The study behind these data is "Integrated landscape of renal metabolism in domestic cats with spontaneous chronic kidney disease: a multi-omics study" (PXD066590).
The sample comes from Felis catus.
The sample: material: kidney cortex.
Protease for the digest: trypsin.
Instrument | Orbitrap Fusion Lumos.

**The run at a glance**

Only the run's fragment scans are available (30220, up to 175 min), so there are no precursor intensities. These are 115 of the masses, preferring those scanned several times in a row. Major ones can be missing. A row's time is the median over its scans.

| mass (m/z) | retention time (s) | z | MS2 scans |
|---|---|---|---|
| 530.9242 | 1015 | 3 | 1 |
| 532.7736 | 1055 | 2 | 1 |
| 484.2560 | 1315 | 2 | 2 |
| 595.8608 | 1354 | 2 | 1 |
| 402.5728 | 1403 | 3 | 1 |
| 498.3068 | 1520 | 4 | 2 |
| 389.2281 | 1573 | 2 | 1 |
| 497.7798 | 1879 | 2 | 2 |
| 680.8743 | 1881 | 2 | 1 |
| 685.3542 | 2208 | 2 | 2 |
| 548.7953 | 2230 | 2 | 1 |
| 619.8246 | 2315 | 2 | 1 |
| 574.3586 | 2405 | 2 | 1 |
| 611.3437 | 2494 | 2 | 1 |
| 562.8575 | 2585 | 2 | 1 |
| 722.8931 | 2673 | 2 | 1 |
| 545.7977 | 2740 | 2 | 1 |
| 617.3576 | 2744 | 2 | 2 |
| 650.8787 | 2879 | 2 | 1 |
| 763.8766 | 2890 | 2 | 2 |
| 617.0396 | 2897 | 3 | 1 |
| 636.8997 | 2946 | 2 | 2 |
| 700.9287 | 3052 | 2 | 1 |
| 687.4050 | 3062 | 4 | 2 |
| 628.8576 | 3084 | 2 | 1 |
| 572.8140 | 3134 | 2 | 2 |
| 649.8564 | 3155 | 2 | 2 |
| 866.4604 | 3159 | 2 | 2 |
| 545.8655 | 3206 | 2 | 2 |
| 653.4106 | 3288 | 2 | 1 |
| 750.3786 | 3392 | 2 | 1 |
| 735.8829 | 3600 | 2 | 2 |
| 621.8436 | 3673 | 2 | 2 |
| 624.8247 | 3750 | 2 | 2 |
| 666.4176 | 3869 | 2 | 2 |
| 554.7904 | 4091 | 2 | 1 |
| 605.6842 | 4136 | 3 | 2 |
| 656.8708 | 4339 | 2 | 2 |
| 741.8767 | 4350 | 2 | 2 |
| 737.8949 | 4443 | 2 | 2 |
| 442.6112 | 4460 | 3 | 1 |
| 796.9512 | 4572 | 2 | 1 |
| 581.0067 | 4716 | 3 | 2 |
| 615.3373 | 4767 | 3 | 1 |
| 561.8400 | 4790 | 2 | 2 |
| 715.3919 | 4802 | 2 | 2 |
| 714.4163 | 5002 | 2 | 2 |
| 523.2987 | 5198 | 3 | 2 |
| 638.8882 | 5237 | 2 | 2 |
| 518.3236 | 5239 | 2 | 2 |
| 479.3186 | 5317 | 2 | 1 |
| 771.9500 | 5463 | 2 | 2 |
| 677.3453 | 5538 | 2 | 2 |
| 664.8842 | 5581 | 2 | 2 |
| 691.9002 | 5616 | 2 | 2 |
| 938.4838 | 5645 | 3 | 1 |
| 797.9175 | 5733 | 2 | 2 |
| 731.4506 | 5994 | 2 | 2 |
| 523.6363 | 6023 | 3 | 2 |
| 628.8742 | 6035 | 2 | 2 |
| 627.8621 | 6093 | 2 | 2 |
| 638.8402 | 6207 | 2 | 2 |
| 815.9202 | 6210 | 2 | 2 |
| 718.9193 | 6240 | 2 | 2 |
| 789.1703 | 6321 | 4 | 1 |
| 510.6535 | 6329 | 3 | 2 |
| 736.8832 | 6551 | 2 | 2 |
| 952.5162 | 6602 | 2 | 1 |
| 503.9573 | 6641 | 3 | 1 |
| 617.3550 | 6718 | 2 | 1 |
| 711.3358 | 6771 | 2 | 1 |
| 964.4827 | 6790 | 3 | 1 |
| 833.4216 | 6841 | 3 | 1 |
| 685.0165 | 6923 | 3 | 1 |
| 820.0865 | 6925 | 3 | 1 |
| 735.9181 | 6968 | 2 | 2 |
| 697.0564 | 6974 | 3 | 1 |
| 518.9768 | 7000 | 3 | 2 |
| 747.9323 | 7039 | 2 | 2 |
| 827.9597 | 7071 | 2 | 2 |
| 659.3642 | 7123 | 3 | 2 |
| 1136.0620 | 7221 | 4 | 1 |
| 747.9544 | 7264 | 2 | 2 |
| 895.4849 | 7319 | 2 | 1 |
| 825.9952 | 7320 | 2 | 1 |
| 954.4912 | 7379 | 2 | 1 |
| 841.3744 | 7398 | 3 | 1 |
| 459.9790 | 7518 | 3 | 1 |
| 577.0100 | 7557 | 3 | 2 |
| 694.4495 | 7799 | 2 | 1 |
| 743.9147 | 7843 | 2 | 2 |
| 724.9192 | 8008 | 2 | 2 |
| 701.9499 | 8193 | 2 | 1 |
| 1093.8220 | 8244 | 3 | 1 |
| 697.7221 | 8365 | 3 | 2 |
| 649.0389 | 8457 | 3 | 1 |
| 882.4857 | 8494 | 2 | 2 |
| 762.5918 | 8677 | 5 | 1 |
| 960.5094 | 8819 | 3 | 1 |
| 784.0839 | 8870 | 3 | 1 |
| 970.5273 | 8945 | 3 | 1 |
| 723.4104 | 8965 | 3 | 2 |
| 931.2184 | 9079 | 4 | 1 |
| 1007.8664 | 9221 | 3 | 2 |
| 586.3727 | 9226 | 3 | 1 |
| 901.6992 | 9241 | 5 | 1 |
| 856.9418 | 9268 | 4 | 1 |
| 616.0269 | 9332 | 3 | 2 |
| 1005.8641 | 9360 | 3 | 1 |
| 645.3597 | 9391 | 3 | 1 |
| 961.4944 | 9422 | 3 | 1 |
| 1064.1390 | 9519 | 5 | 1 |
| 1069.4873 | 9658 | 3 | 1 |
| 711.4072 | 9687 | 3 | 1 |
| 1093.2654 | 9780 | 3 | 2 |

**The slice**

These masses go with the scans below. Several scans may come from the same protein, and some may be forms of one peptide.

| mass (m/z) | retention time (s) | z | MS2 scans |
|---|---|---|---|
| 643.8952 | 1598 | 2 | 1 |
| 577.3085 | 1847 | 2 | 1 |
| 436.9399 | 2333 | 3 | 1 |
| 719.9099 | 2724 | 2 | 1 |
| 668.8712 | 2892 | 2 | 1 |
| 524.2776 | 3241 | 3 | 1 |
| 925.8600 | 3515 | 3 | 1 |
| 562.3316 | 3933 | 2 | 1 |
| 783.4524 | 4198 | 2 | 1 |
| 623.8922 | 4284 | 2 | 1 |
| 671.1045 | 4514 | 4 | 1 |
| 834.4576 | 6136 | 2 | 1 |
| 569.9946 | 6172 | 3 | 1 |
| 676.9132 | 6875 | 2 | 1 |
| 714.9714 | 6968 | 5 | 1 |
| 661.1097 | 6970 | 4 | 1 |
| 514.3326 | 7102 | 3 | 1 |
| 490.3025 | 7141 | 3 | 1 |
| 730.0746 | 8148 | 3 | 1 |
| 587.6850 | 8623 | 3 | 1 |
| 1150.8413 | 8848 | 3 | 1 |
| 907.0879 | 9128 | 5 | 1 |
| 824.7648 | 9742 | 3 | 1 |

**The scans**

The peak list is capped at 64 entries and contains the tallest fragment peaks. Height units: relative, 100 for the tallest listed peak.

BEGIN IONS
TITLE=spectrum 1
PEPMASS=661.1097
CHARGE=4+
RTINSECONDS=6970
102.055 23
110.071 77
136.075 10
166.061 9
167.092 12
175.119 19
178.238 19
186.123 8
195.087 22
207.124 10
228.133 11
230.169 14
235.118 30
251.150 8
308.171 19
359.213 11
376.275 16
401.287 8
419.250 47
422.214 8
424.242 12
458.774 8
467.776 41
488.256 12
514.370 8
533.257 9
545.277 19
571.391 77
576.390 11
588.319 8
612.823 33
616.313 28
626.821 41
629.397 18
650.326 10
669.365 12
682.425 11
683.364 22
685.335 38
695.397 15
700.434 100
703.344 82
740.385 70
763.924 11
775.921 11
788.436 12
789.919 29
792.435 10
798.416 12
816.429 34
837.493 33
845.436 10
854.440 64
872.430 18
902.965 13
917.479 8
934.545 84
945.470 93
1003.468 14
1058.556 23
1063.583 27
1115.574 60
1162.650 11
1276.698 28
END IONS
Fragment assignments: y1+ at 175.119; y3+ at 401.287; y4+ at 514.370; y5+ at 571.391; y6+ at 700.434; y7+ at 837.493; y7++ at 419.250; y8+ at 934.545; y8++ at 467.776; y9+ at 1063.583; y10+ at 1162.650; y11+ at 1276.698; y12++ at 695.397; y13++ at 763.924; y14++ at 792.435; b1+ at 359.213; b2+ at 488.256; b3+ at 545.277; b4+ at 616.313; b5+ at 703.344; b6+ at 816.429; b7+ at 945.470; b8+ at 1058.556; b9+ at 1115.574; b10++ at 626.821; b11++ at 683.364; b12++ at 740.385; b13++ at 789.919; b14++ at 854.440; b15++ at 902.965; y6-H2O+ at 682.425; y8-H2O++ at 458.774; b5-H2O+ at 685.335; b6-H2O+ at 798.416; b14-H2O++ at 845.436; a4+ at 588.319; a6+ at 788.436; a7+ at 917.479; int GH-CO at 167.092; int GH at 195.087; int PH-CO at 207.124; int LN at 228.133; int PH at 235.118; int HL at 251.150; int LGH at 308.171; int GHLN at 422.214; immonium E at 102.055; immonium H at 110.071; intact tag at 230.169
Peptide: [TMT6plex]-EEGASLELGHLNVEPHEGLLLR - secure
From: Glycosyl hydrolase family 13 catalytic domain-containing protein (SLC3A2, A0ABI8A966)

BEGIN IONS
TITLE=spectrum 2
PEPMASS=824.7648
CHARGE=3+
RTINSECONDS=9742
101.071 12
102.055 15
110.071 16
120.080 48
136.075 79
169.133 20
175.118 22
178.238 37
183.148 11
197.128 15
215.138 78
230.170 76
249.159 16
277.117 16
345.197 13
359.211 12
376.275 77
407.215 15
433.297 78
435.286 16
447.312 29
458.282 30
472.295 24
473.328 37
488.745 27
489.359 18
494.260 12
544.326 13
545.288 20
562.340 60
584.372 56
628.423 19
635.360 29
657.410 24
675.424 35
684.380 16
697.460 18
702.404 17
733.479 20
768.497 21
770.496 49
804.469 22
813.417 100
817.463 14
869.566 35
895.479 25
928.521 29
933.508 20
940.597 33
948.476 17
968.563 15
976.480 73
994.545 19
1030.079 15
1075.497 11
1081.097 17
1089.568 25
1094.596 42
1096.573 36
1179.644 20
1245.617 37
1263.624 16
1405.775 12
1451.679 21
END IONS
Fragment assignments: y1+ at 376.275; y2+ at 433.297; y3+ at 562.340; y4+ at 675.424; y5+ at 804.469; y6+ at 933.508; y7+ at 1096.573; b1+ at 345.197; b2+ at 458.282; b4+ at 684.380; b5+ at 813.417; b6+ at 976.480; b7+ at 1089.568; b9+ at 1263.624; y3-H2O+ at 544.326; y4-H2O+ at 657.410; b9-H2O+ at 1245.617; immonium E at 102.055; immonium Y at 136.075; intact tag at 230.170
Peptide: [TMT6plex]-DLPEEYLSSIYEEIEGK[TMT6plex] - secure
From: SEC7 domain-containing protein (ARFGEF2, A0ABI7ZTK6)

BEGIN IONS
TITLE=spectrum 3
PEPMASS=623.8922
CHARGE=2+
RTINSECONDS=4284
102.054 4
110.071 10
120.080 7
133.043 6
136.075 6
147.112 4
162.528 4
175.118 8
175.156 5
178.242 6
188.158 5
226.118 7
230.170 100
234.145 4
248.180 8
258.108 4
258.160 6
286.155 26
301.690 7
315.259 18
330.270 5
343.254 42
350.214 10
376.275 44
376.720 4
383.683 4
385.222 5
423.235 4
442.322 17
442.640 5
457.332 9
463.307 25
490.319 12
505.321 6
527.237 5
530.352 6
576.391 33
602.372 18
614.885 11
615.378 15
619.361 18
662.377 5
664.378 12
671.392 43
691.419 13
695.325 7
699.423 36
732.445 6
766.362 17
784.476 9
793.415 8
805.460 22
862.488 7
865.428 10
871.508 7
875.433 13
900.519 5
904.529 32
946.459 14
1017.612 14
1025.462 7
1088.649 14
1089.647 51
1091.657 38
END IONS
Fragment assignments: y1+ at 376.275; y2+ at 463.307; y3+ at 576.391; y4+ at 691.419; y5+ at 805.460; y6+ at 904.529; b1+ at 343.254; b2+ at 442.322; b4+ at 671.392; b5+ at 784.476; b6+ at 871.508; a1+ at 315.259; parent-H2O++ at 614.885; parent-NH3++ at 615.378; intact tag at 230.170
Peptide: [TMT6plex]-LVNDLSK[TMT6plex] - secure
From: SEC7 domain-containing protein (ARFGEF2, A0ABI7ZTK6)

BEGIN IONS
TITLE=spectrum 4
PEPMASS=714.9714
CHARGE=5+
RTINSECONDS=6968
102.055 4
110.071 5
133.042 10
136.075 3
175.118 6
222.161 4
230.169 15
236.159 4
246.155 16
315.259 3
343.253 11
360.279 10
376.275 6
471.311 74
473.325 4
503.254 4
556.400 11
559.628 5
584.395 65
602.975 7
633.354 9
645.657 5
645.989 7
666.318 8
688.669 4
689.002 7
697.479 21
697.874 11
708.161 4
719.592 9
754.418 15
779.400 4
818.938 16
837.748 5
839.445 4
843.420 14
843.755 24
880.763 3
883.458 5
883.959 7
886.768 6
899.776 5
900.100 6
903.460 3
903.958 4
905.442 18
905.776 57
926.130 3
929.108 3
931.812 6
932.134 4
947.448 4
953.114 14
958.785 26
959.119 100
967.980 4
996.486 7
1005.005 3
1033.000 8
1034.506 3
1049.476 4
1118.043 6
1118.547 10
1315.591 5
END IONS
Fragment assignments: y1+ at 175.118; y2+ at 246.155; y4+ at 503.254; y5+ at 666.318; y6+ at 779.400; y8++ at 633.354; y9++ at 697.874; y10++ at 754.418; y11++ at 818.938; y12++ at 883.458; y14++ at 1005.005; y16++ at 1118.043; y18+++ at 843.420; y20+++ at 905.442; y21+++ at 958.785; y22+++ at 996.486; b1+ at 343.253; b2+ at 471.311; b3+ at 584.395; b4+ at 697.479; b12+++ at 559.628; b13++ at 903.460; b14++ at 967.980; b14+++ at 645.657; b15+++ at 688.669; a1+ at 315.259; a3+ at 556.400; immonium E at 102.055; immonium H at 110.071; immonium C(cam) at 133.042; immonium Y at 136.075; intact tag at 230.169; b14+++ M+1 at 645.989; b15+++ M+1 at 689.002; y18+++ M+1 at 843.755; y12++ M+1 at 883.959; b13++ M+1 at 903.958; y20+++ M+1 at 905.776; y16++ M+1 at 1118.547
Peptide: [TMT6plex]-LQLLC[Carbamidomethyl]GEHRPENEEELEK[TMT6plex]ELYQEAR - secure
From: Metaxin-1 (A0ABI7X0A5)

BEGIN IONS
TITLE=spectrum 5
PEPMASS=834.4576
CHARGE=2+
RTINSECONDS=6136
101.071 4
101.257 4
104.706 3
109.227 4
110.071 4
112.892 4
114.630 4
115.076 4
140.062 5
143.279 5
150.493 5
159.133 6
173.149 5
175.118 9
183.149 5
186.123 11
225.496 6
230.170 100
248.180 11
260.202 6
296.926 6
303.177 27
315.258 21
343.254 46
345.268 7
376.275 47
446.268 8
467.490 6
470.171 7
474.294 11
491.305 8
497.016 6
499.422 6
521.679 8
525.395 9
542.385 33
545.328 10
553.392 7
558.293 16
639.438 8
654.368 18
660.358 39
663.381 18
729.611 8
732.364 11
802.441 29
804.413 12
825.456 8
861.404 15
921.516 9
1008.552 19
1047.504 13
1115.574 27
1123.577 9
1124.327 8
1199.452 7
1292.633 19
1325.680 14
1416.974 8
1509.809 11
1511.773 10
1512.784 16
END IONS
Fragment assignments: y1+ at 376.275; y2+ at 491.305; y3+ at 654.368; y6+ at 921.516; y7+ at 1008.552; y8+ at 1123.577; y10+ at 1325.680; b1+ at 343.254; b2+ at 474.294; b3+ at 545.328; b4+ at 660.358; b6+ at 804.413; b10+ at 1292.633; a1+ at 315.258; parent-H2O++ at 825.456; intact tag at 230.170
Peptide: [TMT6plex]-IMADSGPIYDK[TMT6plex] - secure
From: Thrombospondin 1 (THBS1, A0ABI7YQD1)

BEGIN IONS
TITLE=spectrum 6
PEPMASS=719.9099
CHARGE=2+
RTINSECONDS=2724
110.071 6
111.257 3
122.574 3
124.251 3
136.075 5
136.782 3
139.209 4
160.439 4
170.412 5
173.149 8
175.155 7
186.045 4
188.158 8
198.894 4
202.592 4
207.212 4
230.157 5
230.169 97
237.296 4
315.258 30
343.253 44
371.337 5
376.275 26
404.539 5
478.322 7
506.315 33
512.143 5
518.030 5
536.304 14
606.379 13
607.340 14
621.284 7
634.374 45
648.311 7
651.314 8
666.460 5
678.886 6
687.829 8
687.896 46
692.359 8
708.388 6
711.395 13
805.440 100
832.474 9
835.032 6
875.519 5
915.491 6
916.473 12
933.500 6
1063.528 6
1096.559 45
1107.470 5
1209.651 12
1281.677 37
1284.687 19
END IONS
Fragment assignments: y1+ at 376.275; y2+ at 536.304; y3+ at 607.340; y4+ at 708.388; y5+ at 805.440; y6+ at 933.500; y7+ at 1096.559; b1+ at 343.253; b2+ at 506.315; b3+ at 634.374; b5+ at 832.474; y6-H2O+ at 915.491; y6-NH3+ at 916.473; a1+ at 315.258; a2+ at 478.322; a3+ at 606.379; parent-NH3++ at 711.395; immonium Y at 136.075; intact tag at 230.169
Peptide: [TMT6plex]-IYQPTAC[Carbamidomethyl]K[TMT6plex] - secure
From: Large neutral amino acids transporter small subunit 2 (SLC7A8, A0ABI7YEF6)

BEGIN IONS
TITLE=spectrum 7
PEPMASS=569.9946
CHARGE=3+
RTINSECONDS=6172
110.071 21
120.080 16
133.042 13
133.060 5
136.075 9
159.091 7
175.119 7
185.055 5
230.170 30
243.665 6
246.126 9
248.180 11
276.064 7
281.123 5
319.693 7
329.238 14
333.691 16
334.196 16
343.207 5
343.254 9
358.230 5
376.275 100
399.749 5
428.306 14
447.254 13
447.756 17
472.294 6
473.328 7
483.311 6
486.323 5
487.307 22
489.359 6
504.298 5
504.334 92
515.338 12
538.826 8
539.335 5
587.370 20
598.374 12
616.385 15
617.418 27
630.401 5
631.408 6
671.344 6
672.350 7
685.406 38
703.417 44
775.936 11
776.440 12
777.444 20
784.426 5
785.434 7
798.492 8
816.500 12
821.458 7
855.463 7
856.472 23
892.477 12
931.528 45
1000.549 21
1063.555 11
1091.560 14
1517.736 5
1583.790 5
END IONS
Fragment assignments: y1+ at 376.275; y2+ at 504.334; y3+ at 617.418; y4+ at 777.444; y5+ at 892.477; b1+ at 329.238; b2+ at 428.306; b3+ at 515.338; b4+ at 616.385; b5+ at 703.417; b6+ at 816.500; b7+ at 931.528; b8+ at 1091.560; y2-H2O+ at 486.323; y2-NH3+ at 487.307; b4-H2O+ at 598.374; b5-H2O+ at 685.406; b6-H2O+ at 798.492; int DC[Carbamidomethyl] at 276.064; immonium C(cam) at 133.042; intact tag at 230.170
Peptide: [TMT6plex]-VVSTSLDC[Carbamidomethyl]LQK[TMT6plex] - secure
From: SEC7 domain-containing protein (ARFGEF2, A0ABI7ZTK6)

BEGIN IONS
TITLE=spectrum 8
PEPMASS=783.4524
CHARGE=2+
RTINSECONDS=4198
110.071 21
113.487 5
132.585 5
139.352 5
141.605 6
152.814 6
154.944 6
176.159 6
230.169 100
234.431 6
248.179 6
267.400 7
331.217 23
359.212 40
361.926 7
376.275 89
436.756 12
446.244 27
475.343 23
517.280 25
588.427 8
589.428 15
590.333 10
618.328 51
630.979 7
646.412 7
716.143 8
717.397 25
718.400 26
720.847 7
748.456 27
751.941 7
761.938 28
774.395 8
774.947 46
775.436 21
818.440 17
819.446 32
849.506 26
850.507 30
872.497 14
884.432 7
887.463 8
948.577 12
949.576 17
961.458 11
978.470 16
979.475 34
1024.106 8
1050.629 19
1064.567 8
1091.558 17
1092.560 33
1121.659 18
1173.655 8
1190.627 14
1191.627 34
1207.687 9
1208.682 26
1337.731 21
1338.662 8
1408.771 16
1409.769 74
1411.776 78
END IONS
Fragment assignments: y1+ at 376.275; y2+ at 475.343; y3+ at 588.427; y4+ at 748.456; y5+ at 849.506; y6+ at 948.577; y9+ at 1207.687; b1+ at 359.212; b2+ at 446.244; b3+ at 517.280; b4+ at 618.328; b5+ at 717.397; b6+ at 818.440; b7+ at 978.470; b8+ at 1091.558; b9+ at 1190.627; a1+ at 331.217; a4+ at 590.333; intact tag at 230.169
Peptide: [TMT6plex]-ESATVTC[Carbamidomethyl]LVK[TMT6plex] - secure
From: Ig-like domain-containing protein (A0ABI7X151)

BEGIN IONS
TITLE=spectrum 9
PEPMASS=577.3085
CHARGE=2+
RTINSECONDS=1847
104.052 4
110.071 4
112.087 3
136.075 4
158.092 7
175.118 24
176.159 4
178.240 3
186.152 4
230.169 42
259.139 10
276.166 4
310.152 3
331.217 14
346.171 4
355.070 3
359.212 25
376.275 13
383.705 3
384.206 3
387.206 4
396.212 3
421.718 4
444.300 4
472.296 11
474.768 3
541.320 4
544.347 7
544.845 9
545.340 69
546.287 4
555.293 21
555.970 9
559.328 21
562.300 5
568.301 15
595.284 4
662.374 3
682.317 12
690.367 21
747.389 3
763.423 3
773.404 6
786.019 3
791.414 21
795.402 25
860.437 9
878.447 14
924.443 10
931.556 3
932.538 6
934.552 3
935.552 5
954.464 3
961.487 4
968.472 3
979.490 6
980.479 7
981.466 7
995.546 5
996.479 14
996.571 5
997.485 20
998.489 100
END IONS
Fragment assignments: y1+ at 175.118; y2+ at 276.166; y5+ at 595.284; y6+ at 682.317; y7+ at 795.402; b1+ at 359.212; b2+ at 472.296; b3+ at 559.328; b4+ at 690.367; b5+ at 791.414; b6+ at 878.447; b7+ at 979.490; y1-NH3+ at 158.092; y2-NH3+ at 259.139; y3-NH3+ at 346.171; b3-H2O+ at 541.320; b5-H2O+ at 773.404; b6-H2O+ at 860.437; b7-H2O+ at 961.487; a1+ at 331.217; a2+ at 444.300; a4+ at 662.374; a5+ at 763.423; parent-H2O++ at 568.301; immonium M at 104.052; immonium R-NH3 at 112.087; intact tag at 230.169
Peptide: [TMT6plex]-EISMTSTR - secure
From: Protein AMBP (AMBP, E1CJT2)

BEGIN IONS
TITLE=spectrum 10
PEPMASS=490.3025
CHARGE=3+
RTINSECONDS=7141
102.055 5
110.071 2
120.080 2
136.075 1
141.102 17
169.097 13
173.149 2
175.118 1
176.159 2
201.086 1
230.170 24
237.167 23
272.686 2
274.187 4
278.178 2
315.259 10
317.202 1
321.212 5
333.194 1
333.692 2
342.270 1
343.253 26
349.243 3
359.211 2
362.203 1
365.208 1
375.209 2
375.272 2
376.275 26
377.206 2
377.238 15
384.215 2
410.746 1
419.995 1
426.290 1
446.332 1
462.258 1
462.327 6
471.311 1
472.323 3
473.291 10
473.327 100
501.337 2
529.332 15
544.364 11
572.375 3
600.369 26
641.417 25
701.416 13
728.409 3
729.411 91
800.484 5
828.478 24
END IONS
Fragment assignments: y1+ at 376.275; y2+ at 473.327; y2++ at 237.167; y3+ at 544.364; y3++ at 272.686; y4+ at 641.417; y4++ at 321.212; b1+ at 343.253; b2+ at 529.332; b3+ at 600.369; b4+ at 729.411; b5+ at 828.478; a1+ at 315.259; a2+ at 501.337; a3+ at 572.375; a4+ at 701.416; a5+ at 800.484; int PA-CO at 141.102; int PA at 169.097; int AE at 201.086; immonium E at 102.055; intact tag at 230.170
Peptide: [TMT6plex]-IWAEVPAPK[TMT6plex] - secure
From: aldehyde dehydrogenase (NAD(+)) (ALDH7A1, A0ABI7ZXA3)

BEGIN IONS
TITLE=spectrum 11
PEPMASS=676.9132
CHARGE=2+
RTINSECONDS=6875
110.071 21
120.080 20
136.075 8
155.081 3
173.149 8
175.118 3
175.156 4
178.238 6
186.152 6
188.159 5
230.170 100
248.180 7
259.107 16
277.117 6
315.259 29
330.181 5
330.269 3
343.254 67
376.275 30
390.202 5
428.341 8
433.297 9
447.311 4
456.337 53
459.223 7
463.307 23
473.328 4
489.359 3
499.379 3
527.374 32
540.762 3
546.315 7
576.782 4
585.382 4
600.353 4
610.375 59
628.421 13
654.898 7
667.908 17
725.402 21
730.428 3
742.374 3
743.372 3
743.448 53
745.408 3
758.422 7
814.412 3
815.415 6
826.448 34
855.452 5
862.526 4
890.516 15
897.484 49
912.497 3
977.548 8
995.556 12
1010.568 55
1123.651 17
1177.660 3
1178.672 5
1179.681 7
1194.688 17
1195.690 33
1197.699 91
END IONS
Fragment assignments: y1+ at 376.275; y2+ at 463.307; y3+ at 610.375; y4+ at 725.402; y5+ at 826.448; y6+ at 897.484; y7+ at 1010.568; b1+ at 343.254; b2+ at 456.337; b3+ at 527.374; b4+ at 628.421; b5+ at 743.448; b6+ at 890.516; b7+ at 977.548; a1+ at 315.259; a2+ at 428.341; a3+ at 499.379; a6+ at 862.526; parent-H2O++ at 667.908; immonium F at 120.080; intact tag at 230.170
Peptide: [TMT6plex]-LLATDFSK[TMT6plex] - secure
From: Protein AMBP (AMBP, E1CJT2)

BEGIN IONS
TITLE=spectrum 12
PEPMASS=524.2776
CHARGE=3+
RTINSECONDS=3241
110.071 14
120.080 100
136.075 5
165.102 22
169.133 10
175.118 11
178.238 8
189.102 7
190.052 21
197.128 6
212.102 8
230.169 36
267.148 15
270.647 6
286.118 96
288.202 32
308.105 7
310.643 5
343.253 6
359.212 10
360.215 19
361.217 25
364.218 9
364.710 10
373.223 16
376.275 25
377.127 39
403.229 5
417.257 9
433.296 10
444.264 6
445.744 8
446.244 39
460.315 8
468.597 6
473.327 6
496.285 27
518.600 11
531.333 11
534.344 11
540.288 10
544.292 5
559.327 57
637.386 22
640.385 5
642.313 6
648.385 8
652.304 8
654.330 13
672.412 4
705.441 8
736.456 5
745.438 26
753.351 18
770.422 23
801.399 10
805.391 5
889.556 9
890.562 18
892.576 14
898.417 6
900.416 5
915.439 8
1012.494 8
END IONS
Fragment assignments: y1+ at 175.118; y2+ at 288.202; y3+ at 403.229; y4+ at 540.288; y4++ at 270.647; y5+ at 654.330; y6+ at 801.399; y7+ at 915.439; y8+ at 1012.494; b2+ at 446.244; b3+ at 559.327; b5+ at 770.422; b9++ at 642.313; y7-NH3+ at 898.417; a3+ at 531.333; parent-NH3+++ at 518.600; immonium H at 110.071; immonium F at 120.080; intact tag at 230.169
Peptide: [TMT6plex]-SELPNFNHDLR - secure
From: SAM domain-containing protein (SAMD9L, A0ABI7WMZ1)

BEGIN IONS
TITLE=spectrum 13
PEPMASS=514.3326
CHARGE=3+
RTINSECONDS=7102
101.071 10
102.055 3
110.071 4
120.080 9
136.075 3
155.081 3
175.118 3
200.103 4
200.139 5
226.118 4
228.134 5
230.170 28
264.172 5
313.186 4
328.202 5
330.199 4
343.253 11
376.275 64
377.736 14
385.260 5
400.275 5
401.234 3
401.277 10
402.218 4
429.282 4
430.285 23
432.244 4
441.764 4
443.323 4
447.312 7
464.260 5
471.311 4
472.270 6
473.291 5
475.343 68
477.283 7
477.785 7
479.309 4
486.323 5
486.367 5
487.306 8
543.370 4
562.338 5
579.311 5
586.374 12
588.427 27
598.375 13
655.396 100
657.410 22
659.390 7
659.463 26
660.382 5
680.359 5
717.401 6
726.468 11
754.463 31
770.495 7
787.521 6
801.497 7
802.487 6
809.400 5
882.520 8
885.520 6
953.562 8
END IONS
Fragment assignments: y1+ at 376.275; y2+ at 475.343; y3+ at 588.427; y4+ at 659.463; y5+ at 787.521; b1+ at 343.253; b2+ at 430.285; b4+ at 598.375; b5+ at 655.396; b6+ at 754.463; b7+ at 882.520; b8+ at 953.562; y5-NH3+ at 770.495; a6+ at 726.468; int QA at 200.103; int VQ-CO at 200.139; int PAG at 226.118; int VQ at 228.134; int QAL at 313.186; immonium Q at 101.071; intact tag at 230.170
Peptide: [TMT6plex]-LSPAGVQALVK[TMT6plex] - secure
From: proton-translocating NAD(P)(+) transhydrogenase (NNT, A0ABI7ZK95)

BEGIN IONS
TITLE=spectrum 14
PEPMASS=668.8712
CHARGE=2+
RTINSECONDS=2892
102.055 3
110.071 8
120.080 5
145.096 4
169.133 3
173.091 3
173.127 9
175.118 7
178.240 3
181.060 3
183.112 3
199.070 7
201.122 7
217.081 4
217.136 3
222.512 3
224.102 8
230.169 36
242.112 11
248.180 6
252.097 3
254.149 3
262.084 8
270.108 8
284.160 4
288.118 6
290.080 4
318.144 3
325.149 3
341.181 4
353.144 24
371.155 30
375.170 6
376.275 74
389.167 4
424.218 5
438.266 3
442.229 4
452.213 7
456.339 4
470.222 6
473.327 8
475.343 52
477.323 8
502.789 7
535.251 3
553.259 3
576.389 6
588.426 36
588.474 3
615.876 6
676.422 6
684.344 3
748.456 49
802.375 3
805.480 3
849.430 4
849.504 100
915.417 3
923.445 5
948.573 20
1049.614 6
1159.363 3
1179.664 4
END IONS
Against scan 8, this peptide measures about 229.16 Da lighter. Recurring here: that scan's y1+, y2+, y3+, y4+, y5+ and y6+. Shifted by that mass: scan 8's b2+ to 217.081, b3+ to 288.118, b4+ to 389.167.
Fragment assignments: y1+ at 376.275; y2+ at 475.343; y3+ at 588.426; y4+ at 748.456; y5+ at 849.504; y6+ at 948.573; y7+ at 1049.614; b2+ at 217.081; b3+ at 288.118; b4+ at 389.167; b2-H2O+ at 199.070; b3-H2O+ at 270.108; b4-H2O+ at 371.155; b5-H2O+ at 470.222; a1+ at 102.055; int AT-CO at 145.096; int AT at 173.091; int TV-CO at 173.127; int TV-H2O at 183.112; int TV at 201.122; int TC[Carbamidomethyl] at 262.084; int TC[Carbamidomethyl]L at 375.170; intact tag at 230.169
Peptide: ESATVTC[Carbamidomethyl]LVK[TMT6plex] - secure
From: Ig-like domain-containing protein (A0ABI7X151)

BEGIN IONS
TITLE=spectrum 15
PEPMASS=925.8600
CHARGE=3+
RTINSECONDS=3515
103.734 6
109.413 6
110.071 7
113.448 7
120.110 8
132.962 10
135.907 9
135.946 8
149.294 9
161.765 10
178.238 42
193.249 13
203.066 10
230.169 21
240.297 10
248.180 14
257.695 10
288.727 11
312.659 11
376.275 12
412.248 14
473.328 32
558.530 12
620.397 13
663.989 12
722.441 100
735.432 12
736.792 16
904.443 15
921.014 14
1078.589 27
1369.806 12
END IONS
Fragment assignments: y1+ at 376.275; y2+ at 473.328; y3+ at 620.397; y4+ at 735.432; b7++ at 722.441; b11++ at 921.014; b14++ at 1078.589; intact tag at 230.169
Peptide: [TMT6plex]-GK[TMT6plex]K[TMT6plex]PTEDPANDTVDFPK[TMT6plex] - probable
From: Catenin delta 1 (CTNND1, A0ABI8A073)

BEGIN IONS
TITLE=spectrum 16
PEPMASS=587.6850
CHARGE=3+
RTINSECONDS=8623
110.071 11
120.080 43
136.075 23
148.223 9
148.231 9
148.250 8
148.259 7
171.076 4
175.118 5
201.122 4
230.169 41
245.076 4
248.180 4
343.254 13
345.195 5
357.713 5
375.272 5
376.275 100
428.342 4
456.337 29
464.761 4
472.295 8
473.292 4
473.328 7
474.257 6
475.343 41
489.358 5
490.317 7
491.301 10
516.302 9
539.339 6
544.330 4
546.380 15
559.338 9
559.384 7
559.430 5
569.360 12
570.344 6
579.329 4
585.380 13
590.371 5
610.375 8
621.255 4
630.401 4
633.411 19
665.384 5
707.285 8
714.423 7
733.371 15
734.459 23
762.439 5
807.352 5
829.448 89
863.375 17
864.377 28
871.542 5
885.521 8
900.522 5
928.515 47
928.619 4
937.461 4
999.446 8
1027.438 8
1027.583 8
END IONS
Fragment assignments: y1+ at 376.275; y2+ at 475.343; y3+ at 546.380; y4+ at 633.411; y5+ at 734.459; b2+ at 472.295; b3+ at 585.380; b4+ at 714.423; b5+ at 829.448; b6+ at 928.515; b7+ at 1027.583; a6+ at 900.522; int VT at 201.122; int ED at 245.076; intact tag at 230.169
Peptide: [TMT6plex]-EILEDVVTSAVK[TMT6plex] - probable
From: SEC7 domain-containing protein (ARFGEF2, A0ABI7ZTK6)

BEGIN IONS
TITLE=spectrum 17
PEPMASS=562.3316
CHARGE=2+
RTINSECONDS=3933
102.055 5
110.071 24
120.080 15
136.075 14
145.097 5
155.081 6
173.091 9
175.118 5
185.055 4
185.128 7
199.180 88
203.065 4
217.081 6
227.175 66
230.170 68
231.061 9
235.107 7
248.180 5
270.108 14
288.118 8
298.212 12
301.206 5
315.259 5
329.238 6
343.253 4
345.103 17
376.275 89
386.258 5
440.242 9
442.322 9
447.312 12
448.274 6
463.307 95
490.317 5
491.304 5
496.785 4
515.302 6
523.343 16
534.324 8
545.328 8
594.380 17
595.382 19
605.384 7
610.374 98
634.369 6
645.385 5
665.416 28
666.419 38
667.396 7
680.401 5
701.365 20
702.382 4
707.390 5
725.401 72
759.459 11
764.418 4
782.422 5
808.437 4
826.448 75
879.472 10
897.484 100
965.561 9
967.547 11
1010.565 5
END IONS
Compared with scan 11, this peptide measures about 229.16 Da lighter. Recurring here: that scan's y1+, y2+, y3+, y4+, y5+, y6+ and y7+. Shifted by that mass: that scan's b2+ to 227.175, b3+ to 298.212.
Fragment assignments: y1+ at 376.275; y2+ at 463.307; y3+ at 610.374; y4+ at 725.401; y5+ at 826.448; y6+ at 897.484; y7+ at 1010.565; b2+ at 227.175; b3+ at 298.212; y4-H2O+ at 707.390; y5-H2O+ at 808.437; y6-H2O+ at 879.472; y6-H2O++ at 440.242; y7-H2O++ at 496.785; a2+ at 199.180; int AT-CO at 145.097; int AT-H2O at 155.081; int AT at 173.091; int LA at 185.128; int TD at 217.081; int FS at 235.107; int ATD-H2O at 270.108; int ATD at 288.118; immonium F at 120.080; intact tag at 230.170
Peptide: LLATDFSK[TMT6plex] - secure
From: Protein AMBP (AMBP, E1CJT2)

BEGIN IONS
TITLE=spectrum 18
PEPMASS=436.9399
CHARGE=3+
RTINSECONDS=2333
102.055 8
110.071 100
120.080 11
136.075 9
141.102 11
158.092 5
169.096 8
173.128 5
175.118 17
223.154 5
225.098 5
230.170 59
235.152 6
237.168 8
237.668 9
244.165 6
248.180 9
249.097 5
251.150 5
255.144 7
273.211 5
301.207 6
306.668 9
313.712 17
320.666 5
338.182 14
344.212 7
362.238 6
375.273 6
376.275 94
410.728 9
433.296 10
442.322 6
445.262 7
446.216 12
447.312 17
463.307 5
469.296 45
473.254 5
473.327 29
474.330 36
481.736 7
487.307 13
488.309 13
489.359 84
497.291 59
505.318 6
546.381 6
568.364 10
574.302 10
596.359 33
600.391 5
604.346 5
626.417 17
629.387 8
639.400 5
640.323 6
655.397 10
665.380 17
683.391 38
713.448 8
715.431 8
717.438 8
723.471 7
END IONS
Fragment assignments: y1+ at 376.275; y2+ at 489.359; y3+ at 626.417; y3++ at 313.712; y4+ at 723.471; y4++ at 362.238; b1+ at 344.212; b4+ at 683.391; b5++ at 410.728; b4-H2O+ at 665.380; a4+ at 655.397; immonium E at 102.055; immonium H at 110.071; intact tag at 230.170
Peptide: [TMT6plex]-NIEPHLK[TMT6plex] - probable
From: Origin recognition complex subunit 5 (ORC5, A0ABI7XMV6)

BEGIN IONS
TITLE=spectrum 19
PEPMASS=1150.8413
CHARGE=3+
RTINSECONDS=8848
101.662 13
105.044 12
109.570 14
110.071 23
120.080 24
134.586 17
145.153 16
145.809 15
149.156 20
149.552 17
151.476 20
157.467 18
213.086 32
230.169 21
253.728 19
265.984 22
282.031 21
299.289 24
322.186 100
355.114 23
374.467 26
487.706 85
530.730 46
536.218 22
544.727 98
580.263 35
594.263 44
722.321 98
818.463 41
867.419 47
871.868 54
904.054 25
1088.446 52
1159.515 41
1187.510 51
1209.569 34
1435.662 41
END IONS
Fragment assignments: y2+ at 322.186; y7+ at 867.419; y10+ at 1209.569; y12+ at 1435.662; b4+ at 722.321; b6++ at 487.706; b7+ at 1088.446; b7++ at 544.727; b8+ at 1187.510; b8++ at 594.263; b13++ at 871.868; b7-NH3++ at 536.218; a8+ at 1159.515; int PD at 213.086; immonium H at 110.071; immonium F at 120.080; intact tag at 230.169
Peptide: [TMT6plex]-DDFDHDNVPDIDDIC[Carbamidomethyl]PENIDISETDFR - probable
From: Thrombospondin 1 (THBS1, A0ABI7YQD1)

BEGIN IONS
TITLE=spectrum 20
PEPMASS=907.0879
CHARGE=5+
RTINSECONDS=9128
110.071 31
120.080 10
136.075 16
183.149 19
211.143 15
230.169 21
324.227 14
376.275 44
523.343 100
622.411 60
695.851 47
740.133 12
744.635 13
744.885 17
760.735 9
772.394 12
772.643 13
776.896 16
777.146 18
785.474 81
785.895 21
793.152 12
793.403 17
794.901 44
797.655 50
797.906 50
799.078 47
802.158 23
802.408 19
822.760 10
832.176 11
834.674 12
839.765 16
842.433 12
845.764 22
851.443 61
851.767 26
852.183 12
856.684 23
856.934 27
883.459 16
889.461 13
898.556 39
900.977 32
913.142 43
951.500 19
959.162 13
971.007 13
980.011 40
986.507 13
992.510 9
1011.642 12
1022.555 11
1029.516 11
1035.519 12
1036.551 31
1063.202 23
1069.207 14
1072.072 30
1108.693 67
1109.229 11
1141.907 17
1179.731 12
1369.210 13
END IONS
Fragment assignments: y1+ at 376.275; y2+ at 523.343; y3+ at 622.411; y4+ at 785.474; y5+ at 898.556; y6+ at 1011.642; y7+ at 1108.693; y8+ at 1179.731; b10++ at 695.851; b12++ at 794.901; b13++ at 851.443; b14++ at 900.977; b15++ at 951.500; b16++ at 980.011; b17++ at 1036.551; b18++ at 1072.072; b19+++ at 760.735; b20+++ at 799.078; b21+++ at 822.760; b22+++ at 851.767; b23+++ at 889.461; b24++ at 1369.210; b24+++ at 913.142; b26+++ at 992.510; b27+++ at 1035.519; b28+++ at 1069.207; b30+++ at 1141.907; b12-H2O++ at 785.895; b13-H2O++ at 842.433; b16-H2O++ at 971.007; int PI-CO at 183.149; int PI at 211.143; int PIL at 324.227; immonium H at 110.071; immonium F at 120.080; immonium Y at 136.075; intact tag at 230.169
Peptide: [TMT6plex]-VMDRPGNYVEPTIVTGLAHDASIAHTETFAPILYVFK[TMT6plex] - secure
From: aldehyde dehydrogenase (NAD(+)) (ALDH7A1, A0ABI7ZXA3)

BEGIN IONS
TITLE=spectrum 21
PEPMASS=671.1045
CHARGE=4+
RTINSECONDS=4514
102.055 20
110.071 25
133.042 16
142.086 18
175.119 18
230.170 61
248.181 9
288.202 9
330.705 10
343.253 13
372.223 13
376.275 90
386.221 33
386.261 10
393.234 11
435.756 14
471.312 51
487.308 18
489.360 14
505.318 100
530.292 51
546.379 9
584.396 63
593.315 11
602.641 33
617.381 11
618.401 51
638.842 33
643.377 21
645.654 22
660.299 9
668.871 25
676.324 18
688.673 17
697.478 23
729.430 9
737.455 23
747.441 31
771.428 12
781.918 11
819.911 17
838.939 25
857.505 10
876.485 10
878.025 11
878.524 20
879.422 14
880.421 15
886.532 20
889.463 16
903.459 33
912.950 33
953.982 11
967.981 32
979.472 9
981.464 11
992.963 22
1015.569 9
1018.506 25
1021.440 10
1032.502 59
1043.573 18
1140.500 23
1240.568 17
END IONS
Relative to scan 4, this peptide measures about 889.43 Da lighter. The peaks in common include scan 4's b1+, b2+, b3+, b4+, b13++, b14++, b14+++ and b15+++.
Fragment assignments: y1+ at 376.275; y2+ at 505.318; y3+ at 618.401; y4+ at 747.441; y5+ at 876.485; y11++ at 819.911; y13++ at 912.950; y14++ at 992.963; b1+ at 343.253; b2+ at 471.312; b3+ at 584.396; b4+ at 697.478; b5+ at 857.505; b7+ at 1043.573; b9++ at 668.871; b11++ at 781.918; b12++ at 838.939; b13++ at 903.459; b13+++ at 602.641; b14++ at 967.981; b14+++ at 645.654; b15++ at 1032.502; b15+++ at 688.673; y2-H2O+ at 487.308; y4-H2O+ at 729.430; immonium E at 102.055; immonium H at 110.071; immonium C(cam) at 133.042; intact tag at 230.170
Peptide: [TMT6plex]-LQLLC[Carbamidomethyl]GEHRPENEEELEK[TMT6plex] - secure
From: Metaxin-1 (A0ABI7X0A5)

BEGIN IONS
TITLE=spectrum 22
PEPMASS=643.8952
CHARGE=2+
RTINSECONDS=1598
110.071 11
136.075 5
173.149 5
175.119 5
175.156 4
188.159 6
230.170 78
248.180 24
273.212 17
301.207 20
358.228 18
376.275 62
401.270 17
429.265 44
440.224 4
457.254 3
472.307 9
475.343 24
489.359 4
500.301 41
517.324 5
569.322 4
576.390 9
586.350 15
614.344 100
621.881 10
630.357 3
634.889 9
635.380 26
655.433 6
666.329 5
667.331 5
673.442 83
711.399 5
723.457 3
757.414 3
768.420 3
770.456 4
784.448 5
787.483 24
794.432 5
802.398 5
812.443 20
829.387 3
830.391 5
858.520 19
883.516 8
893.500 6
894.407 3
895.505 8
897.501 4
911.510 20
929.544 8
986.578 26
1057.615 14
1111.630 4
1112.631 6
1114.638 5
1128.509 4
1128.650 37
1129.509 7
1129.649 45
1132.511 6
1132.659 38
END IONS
Fragment assignments: y1+ at 376.275; y2+ at 475.343; y3+ at 576.390; y4+ at 673.442; y5+ at 787.483; y6+ at 858.520; y8+ at 986.578; b1+ at 301.207; b2+ at 358.228; b3+ at 429.265; b4+ at 500.301; b5+ at 614.344; b6+ at 711.399; b7+ at 812.443; b8+ at 911.510; y4-H2O+ at 655.433; y5-NH3+ at 770.456; b7-H2O+ at 794.432; b8-H2O+ at 893.500; a1+ at 273.212; a3+ at 401.270; a4+ at 472.307; a5+ at 586.350; a7+ at 784.448; a8+ at 883.516; parent-H2O++ at 634.889; parent-NH3++ at 635.380; intact tag at 230.170
Peptide: [TMT6plex]-AGAANPTVK[TMT6plex] - secure
From: Dipeptidyl peptidase 4 (DPP4, Q9N2I7)

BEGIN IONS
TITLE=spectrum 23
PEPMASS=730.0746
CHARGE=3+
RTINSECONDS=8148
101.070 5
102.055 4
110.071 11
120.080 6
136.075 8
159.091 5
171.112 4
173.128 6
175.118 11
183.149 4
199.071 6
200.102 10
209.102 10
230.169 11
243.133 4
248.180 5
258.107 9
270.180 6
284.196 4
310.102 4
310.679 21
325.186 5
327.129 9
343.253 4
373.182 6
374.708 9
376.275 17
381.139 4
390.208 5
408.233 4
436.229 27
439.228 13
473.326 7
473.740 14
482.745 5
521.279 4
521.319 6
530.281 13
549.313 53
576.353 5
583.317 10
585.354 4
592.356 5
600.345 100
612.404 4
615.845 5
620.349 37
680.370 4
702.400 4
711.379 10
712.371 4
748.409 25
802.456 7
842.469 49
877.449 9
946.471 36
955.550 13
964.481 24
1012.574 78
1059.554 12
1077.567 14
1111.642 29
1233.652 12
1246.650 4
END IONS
Fragment assignments: y1+ at 376.275; y5+ at 955.550; y6+ at 1111.642; b7+ at 1077.567; b8+ at 1233.652; b11++ at 842.469; b7-H2O+ at 1059.554; immonium E at 102.055; immonium F at 120.080; intact tag at 230.169
Peptide: [TMT6plex]-MNLFNLDRFRFEK[TMT6plex] - outside chance
From: DNA helicase (SMARCAD1, A0ABI7YCW9), if the peptide is right

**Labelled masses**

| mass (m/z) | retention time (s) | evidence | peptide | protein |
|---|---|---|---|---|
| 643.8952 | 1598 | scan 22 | [TMT6plex]-AGAANPTVK[TMT6plex] | DPP4 |
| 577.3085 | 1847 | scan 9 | [TMT6plex]-EISMTSTR | AMBP |
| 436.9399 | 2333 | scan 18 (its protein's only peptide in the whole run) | [TMT6plex]-NIEPHLK[TMT6plex] | ORC5 (rests on one peptide) |
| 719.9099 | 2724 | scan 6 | [TMT6plex]-IYQPTAC[Carbamidomethyl]K[TMT6plex] | SLC7A8 |
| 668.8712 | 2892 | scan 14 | ESATVTC[Carbamidomethyl]LVK[TMT6plex] | Ig-like domain-containing protein (A0ABI7X151) |
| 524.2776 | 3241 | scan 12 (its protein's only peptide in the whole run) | [TMT6plex]-SELPNFNHDLR | SAMD9L (rests on one peptide) |
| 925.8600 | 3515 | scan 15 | [TMT6plex]-GK[TMT6plex]K[TMT6plex]PTEDPANDTVDFPK[TMT6plex] | CTNND1 |
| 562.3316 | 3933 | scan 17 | LLATDFSK[TMT6plex] | AMBP |
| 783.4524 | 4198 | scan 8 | [TMT6plex]-ESATVTC[Carbamidomethyl]LVK[TMT6plex] | Ig-like domain-containing protein (A0ABI7X151) |
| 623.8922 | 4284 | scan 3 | [TMT6plex]-LVNDLSK[TMT6plex] | ARFGEF2 |
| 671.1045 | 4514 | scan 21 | [TMT6plex]-LQLLC[Carbamidomethyl]GEHRPENEEELEK[TMT6plex] | Metaxin-1 (A0ABI7X0A5) |
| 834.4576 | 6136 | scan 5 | [TMT6plex]-IMADSGPIYDK[TMT6plex] | THBS1 |
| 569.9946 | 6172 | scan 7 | [TMT6plex]-VVSTSLDC[Carbamidomethyl]LQK[TMT6plex] | ARFGEF2 |
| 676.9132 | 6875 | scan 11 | [TMT6plex]-LLATDFSK[TMT6plex] | AMBP |
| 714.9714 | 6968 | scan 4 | [TMT6plex]-LQLLC[Carbamidomethyl]GEHRPENEEELEK[TMT6plex]ELYQEAR | Metaxin-1 (A0ABI7X0A5) |
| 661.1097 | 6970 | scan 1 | [TMT6plex]-EEGASLELGHLNVEPHEGLLLR | SLC3A2 |
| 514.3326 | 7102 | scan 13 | [TMT6plex]-LSPAGVQALVK[TMT6plex] | NNT |
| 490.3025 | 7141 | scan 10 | [TMT6plex]-IWAEVPAPK[TMT6plex] | ALDH7A1 |
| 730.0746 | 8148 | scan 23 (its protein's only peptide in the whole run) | [TMT6plex]-MNLFNLDRFRFEK[TMT6plex] (only a guess) | SMARCAD1, if the peptide is right (rests on one peptide) |
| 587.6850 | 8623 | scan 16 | [TMT6plex]-EILEDVVTSAVK[TMT6plex] | ARFGEF2 |
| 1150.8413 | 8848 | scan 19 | [TMT6plex]-DDFDHDNVPDIDDIC[Carbamidomethyl]PENIDISETDFR | THBS1 |
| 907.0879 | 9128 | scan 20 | [TMT6plex]-VMDRPGNYVEPTIVTGLAHDASIAHTETFAPILYVFK[TMT6plex] | ALDH7A1 |
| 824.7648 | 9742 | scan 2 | [TMT6plex]-DLPEEYLSSIYEEIEGK[TMT6plex] | ARFGEF2 |

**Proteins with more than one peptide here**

- Scans 2, 3, 7 and 16: 4 peptides of SEC7 domain-containing protein (ARFGEF2, A0ABI7ZTK6). These scans cover residues 83-93, 291-302, 533-539 and 809-825 of its 1785 residues.
- Scans 4 and 21: 2 peptides of Metaxin-1 (A0ABI7X0A5). These scans cover residues 328-352 of its 494 residues.
- Scans 5 and 19: 2 peptides of Thrombospondin 1 (THBS1, A0ABI7YQD1). These scans cover residues 932-958 and 1131-1141 of its 1170 residues.
- Scans 9, 11 and 17: 2 peptides of Protein AMBP (AMBP, E1CJT2). These scans cover residues 78-85 and 219-226 of its 352 residues.
- Scans 10 and 20: 2 peptides of aldehyde dehydrogenase (NAD(+)) (ALDH7A1, A0ABI7ZXA3). These scans cover residues 176-184 and 476-512 of its 614 residues.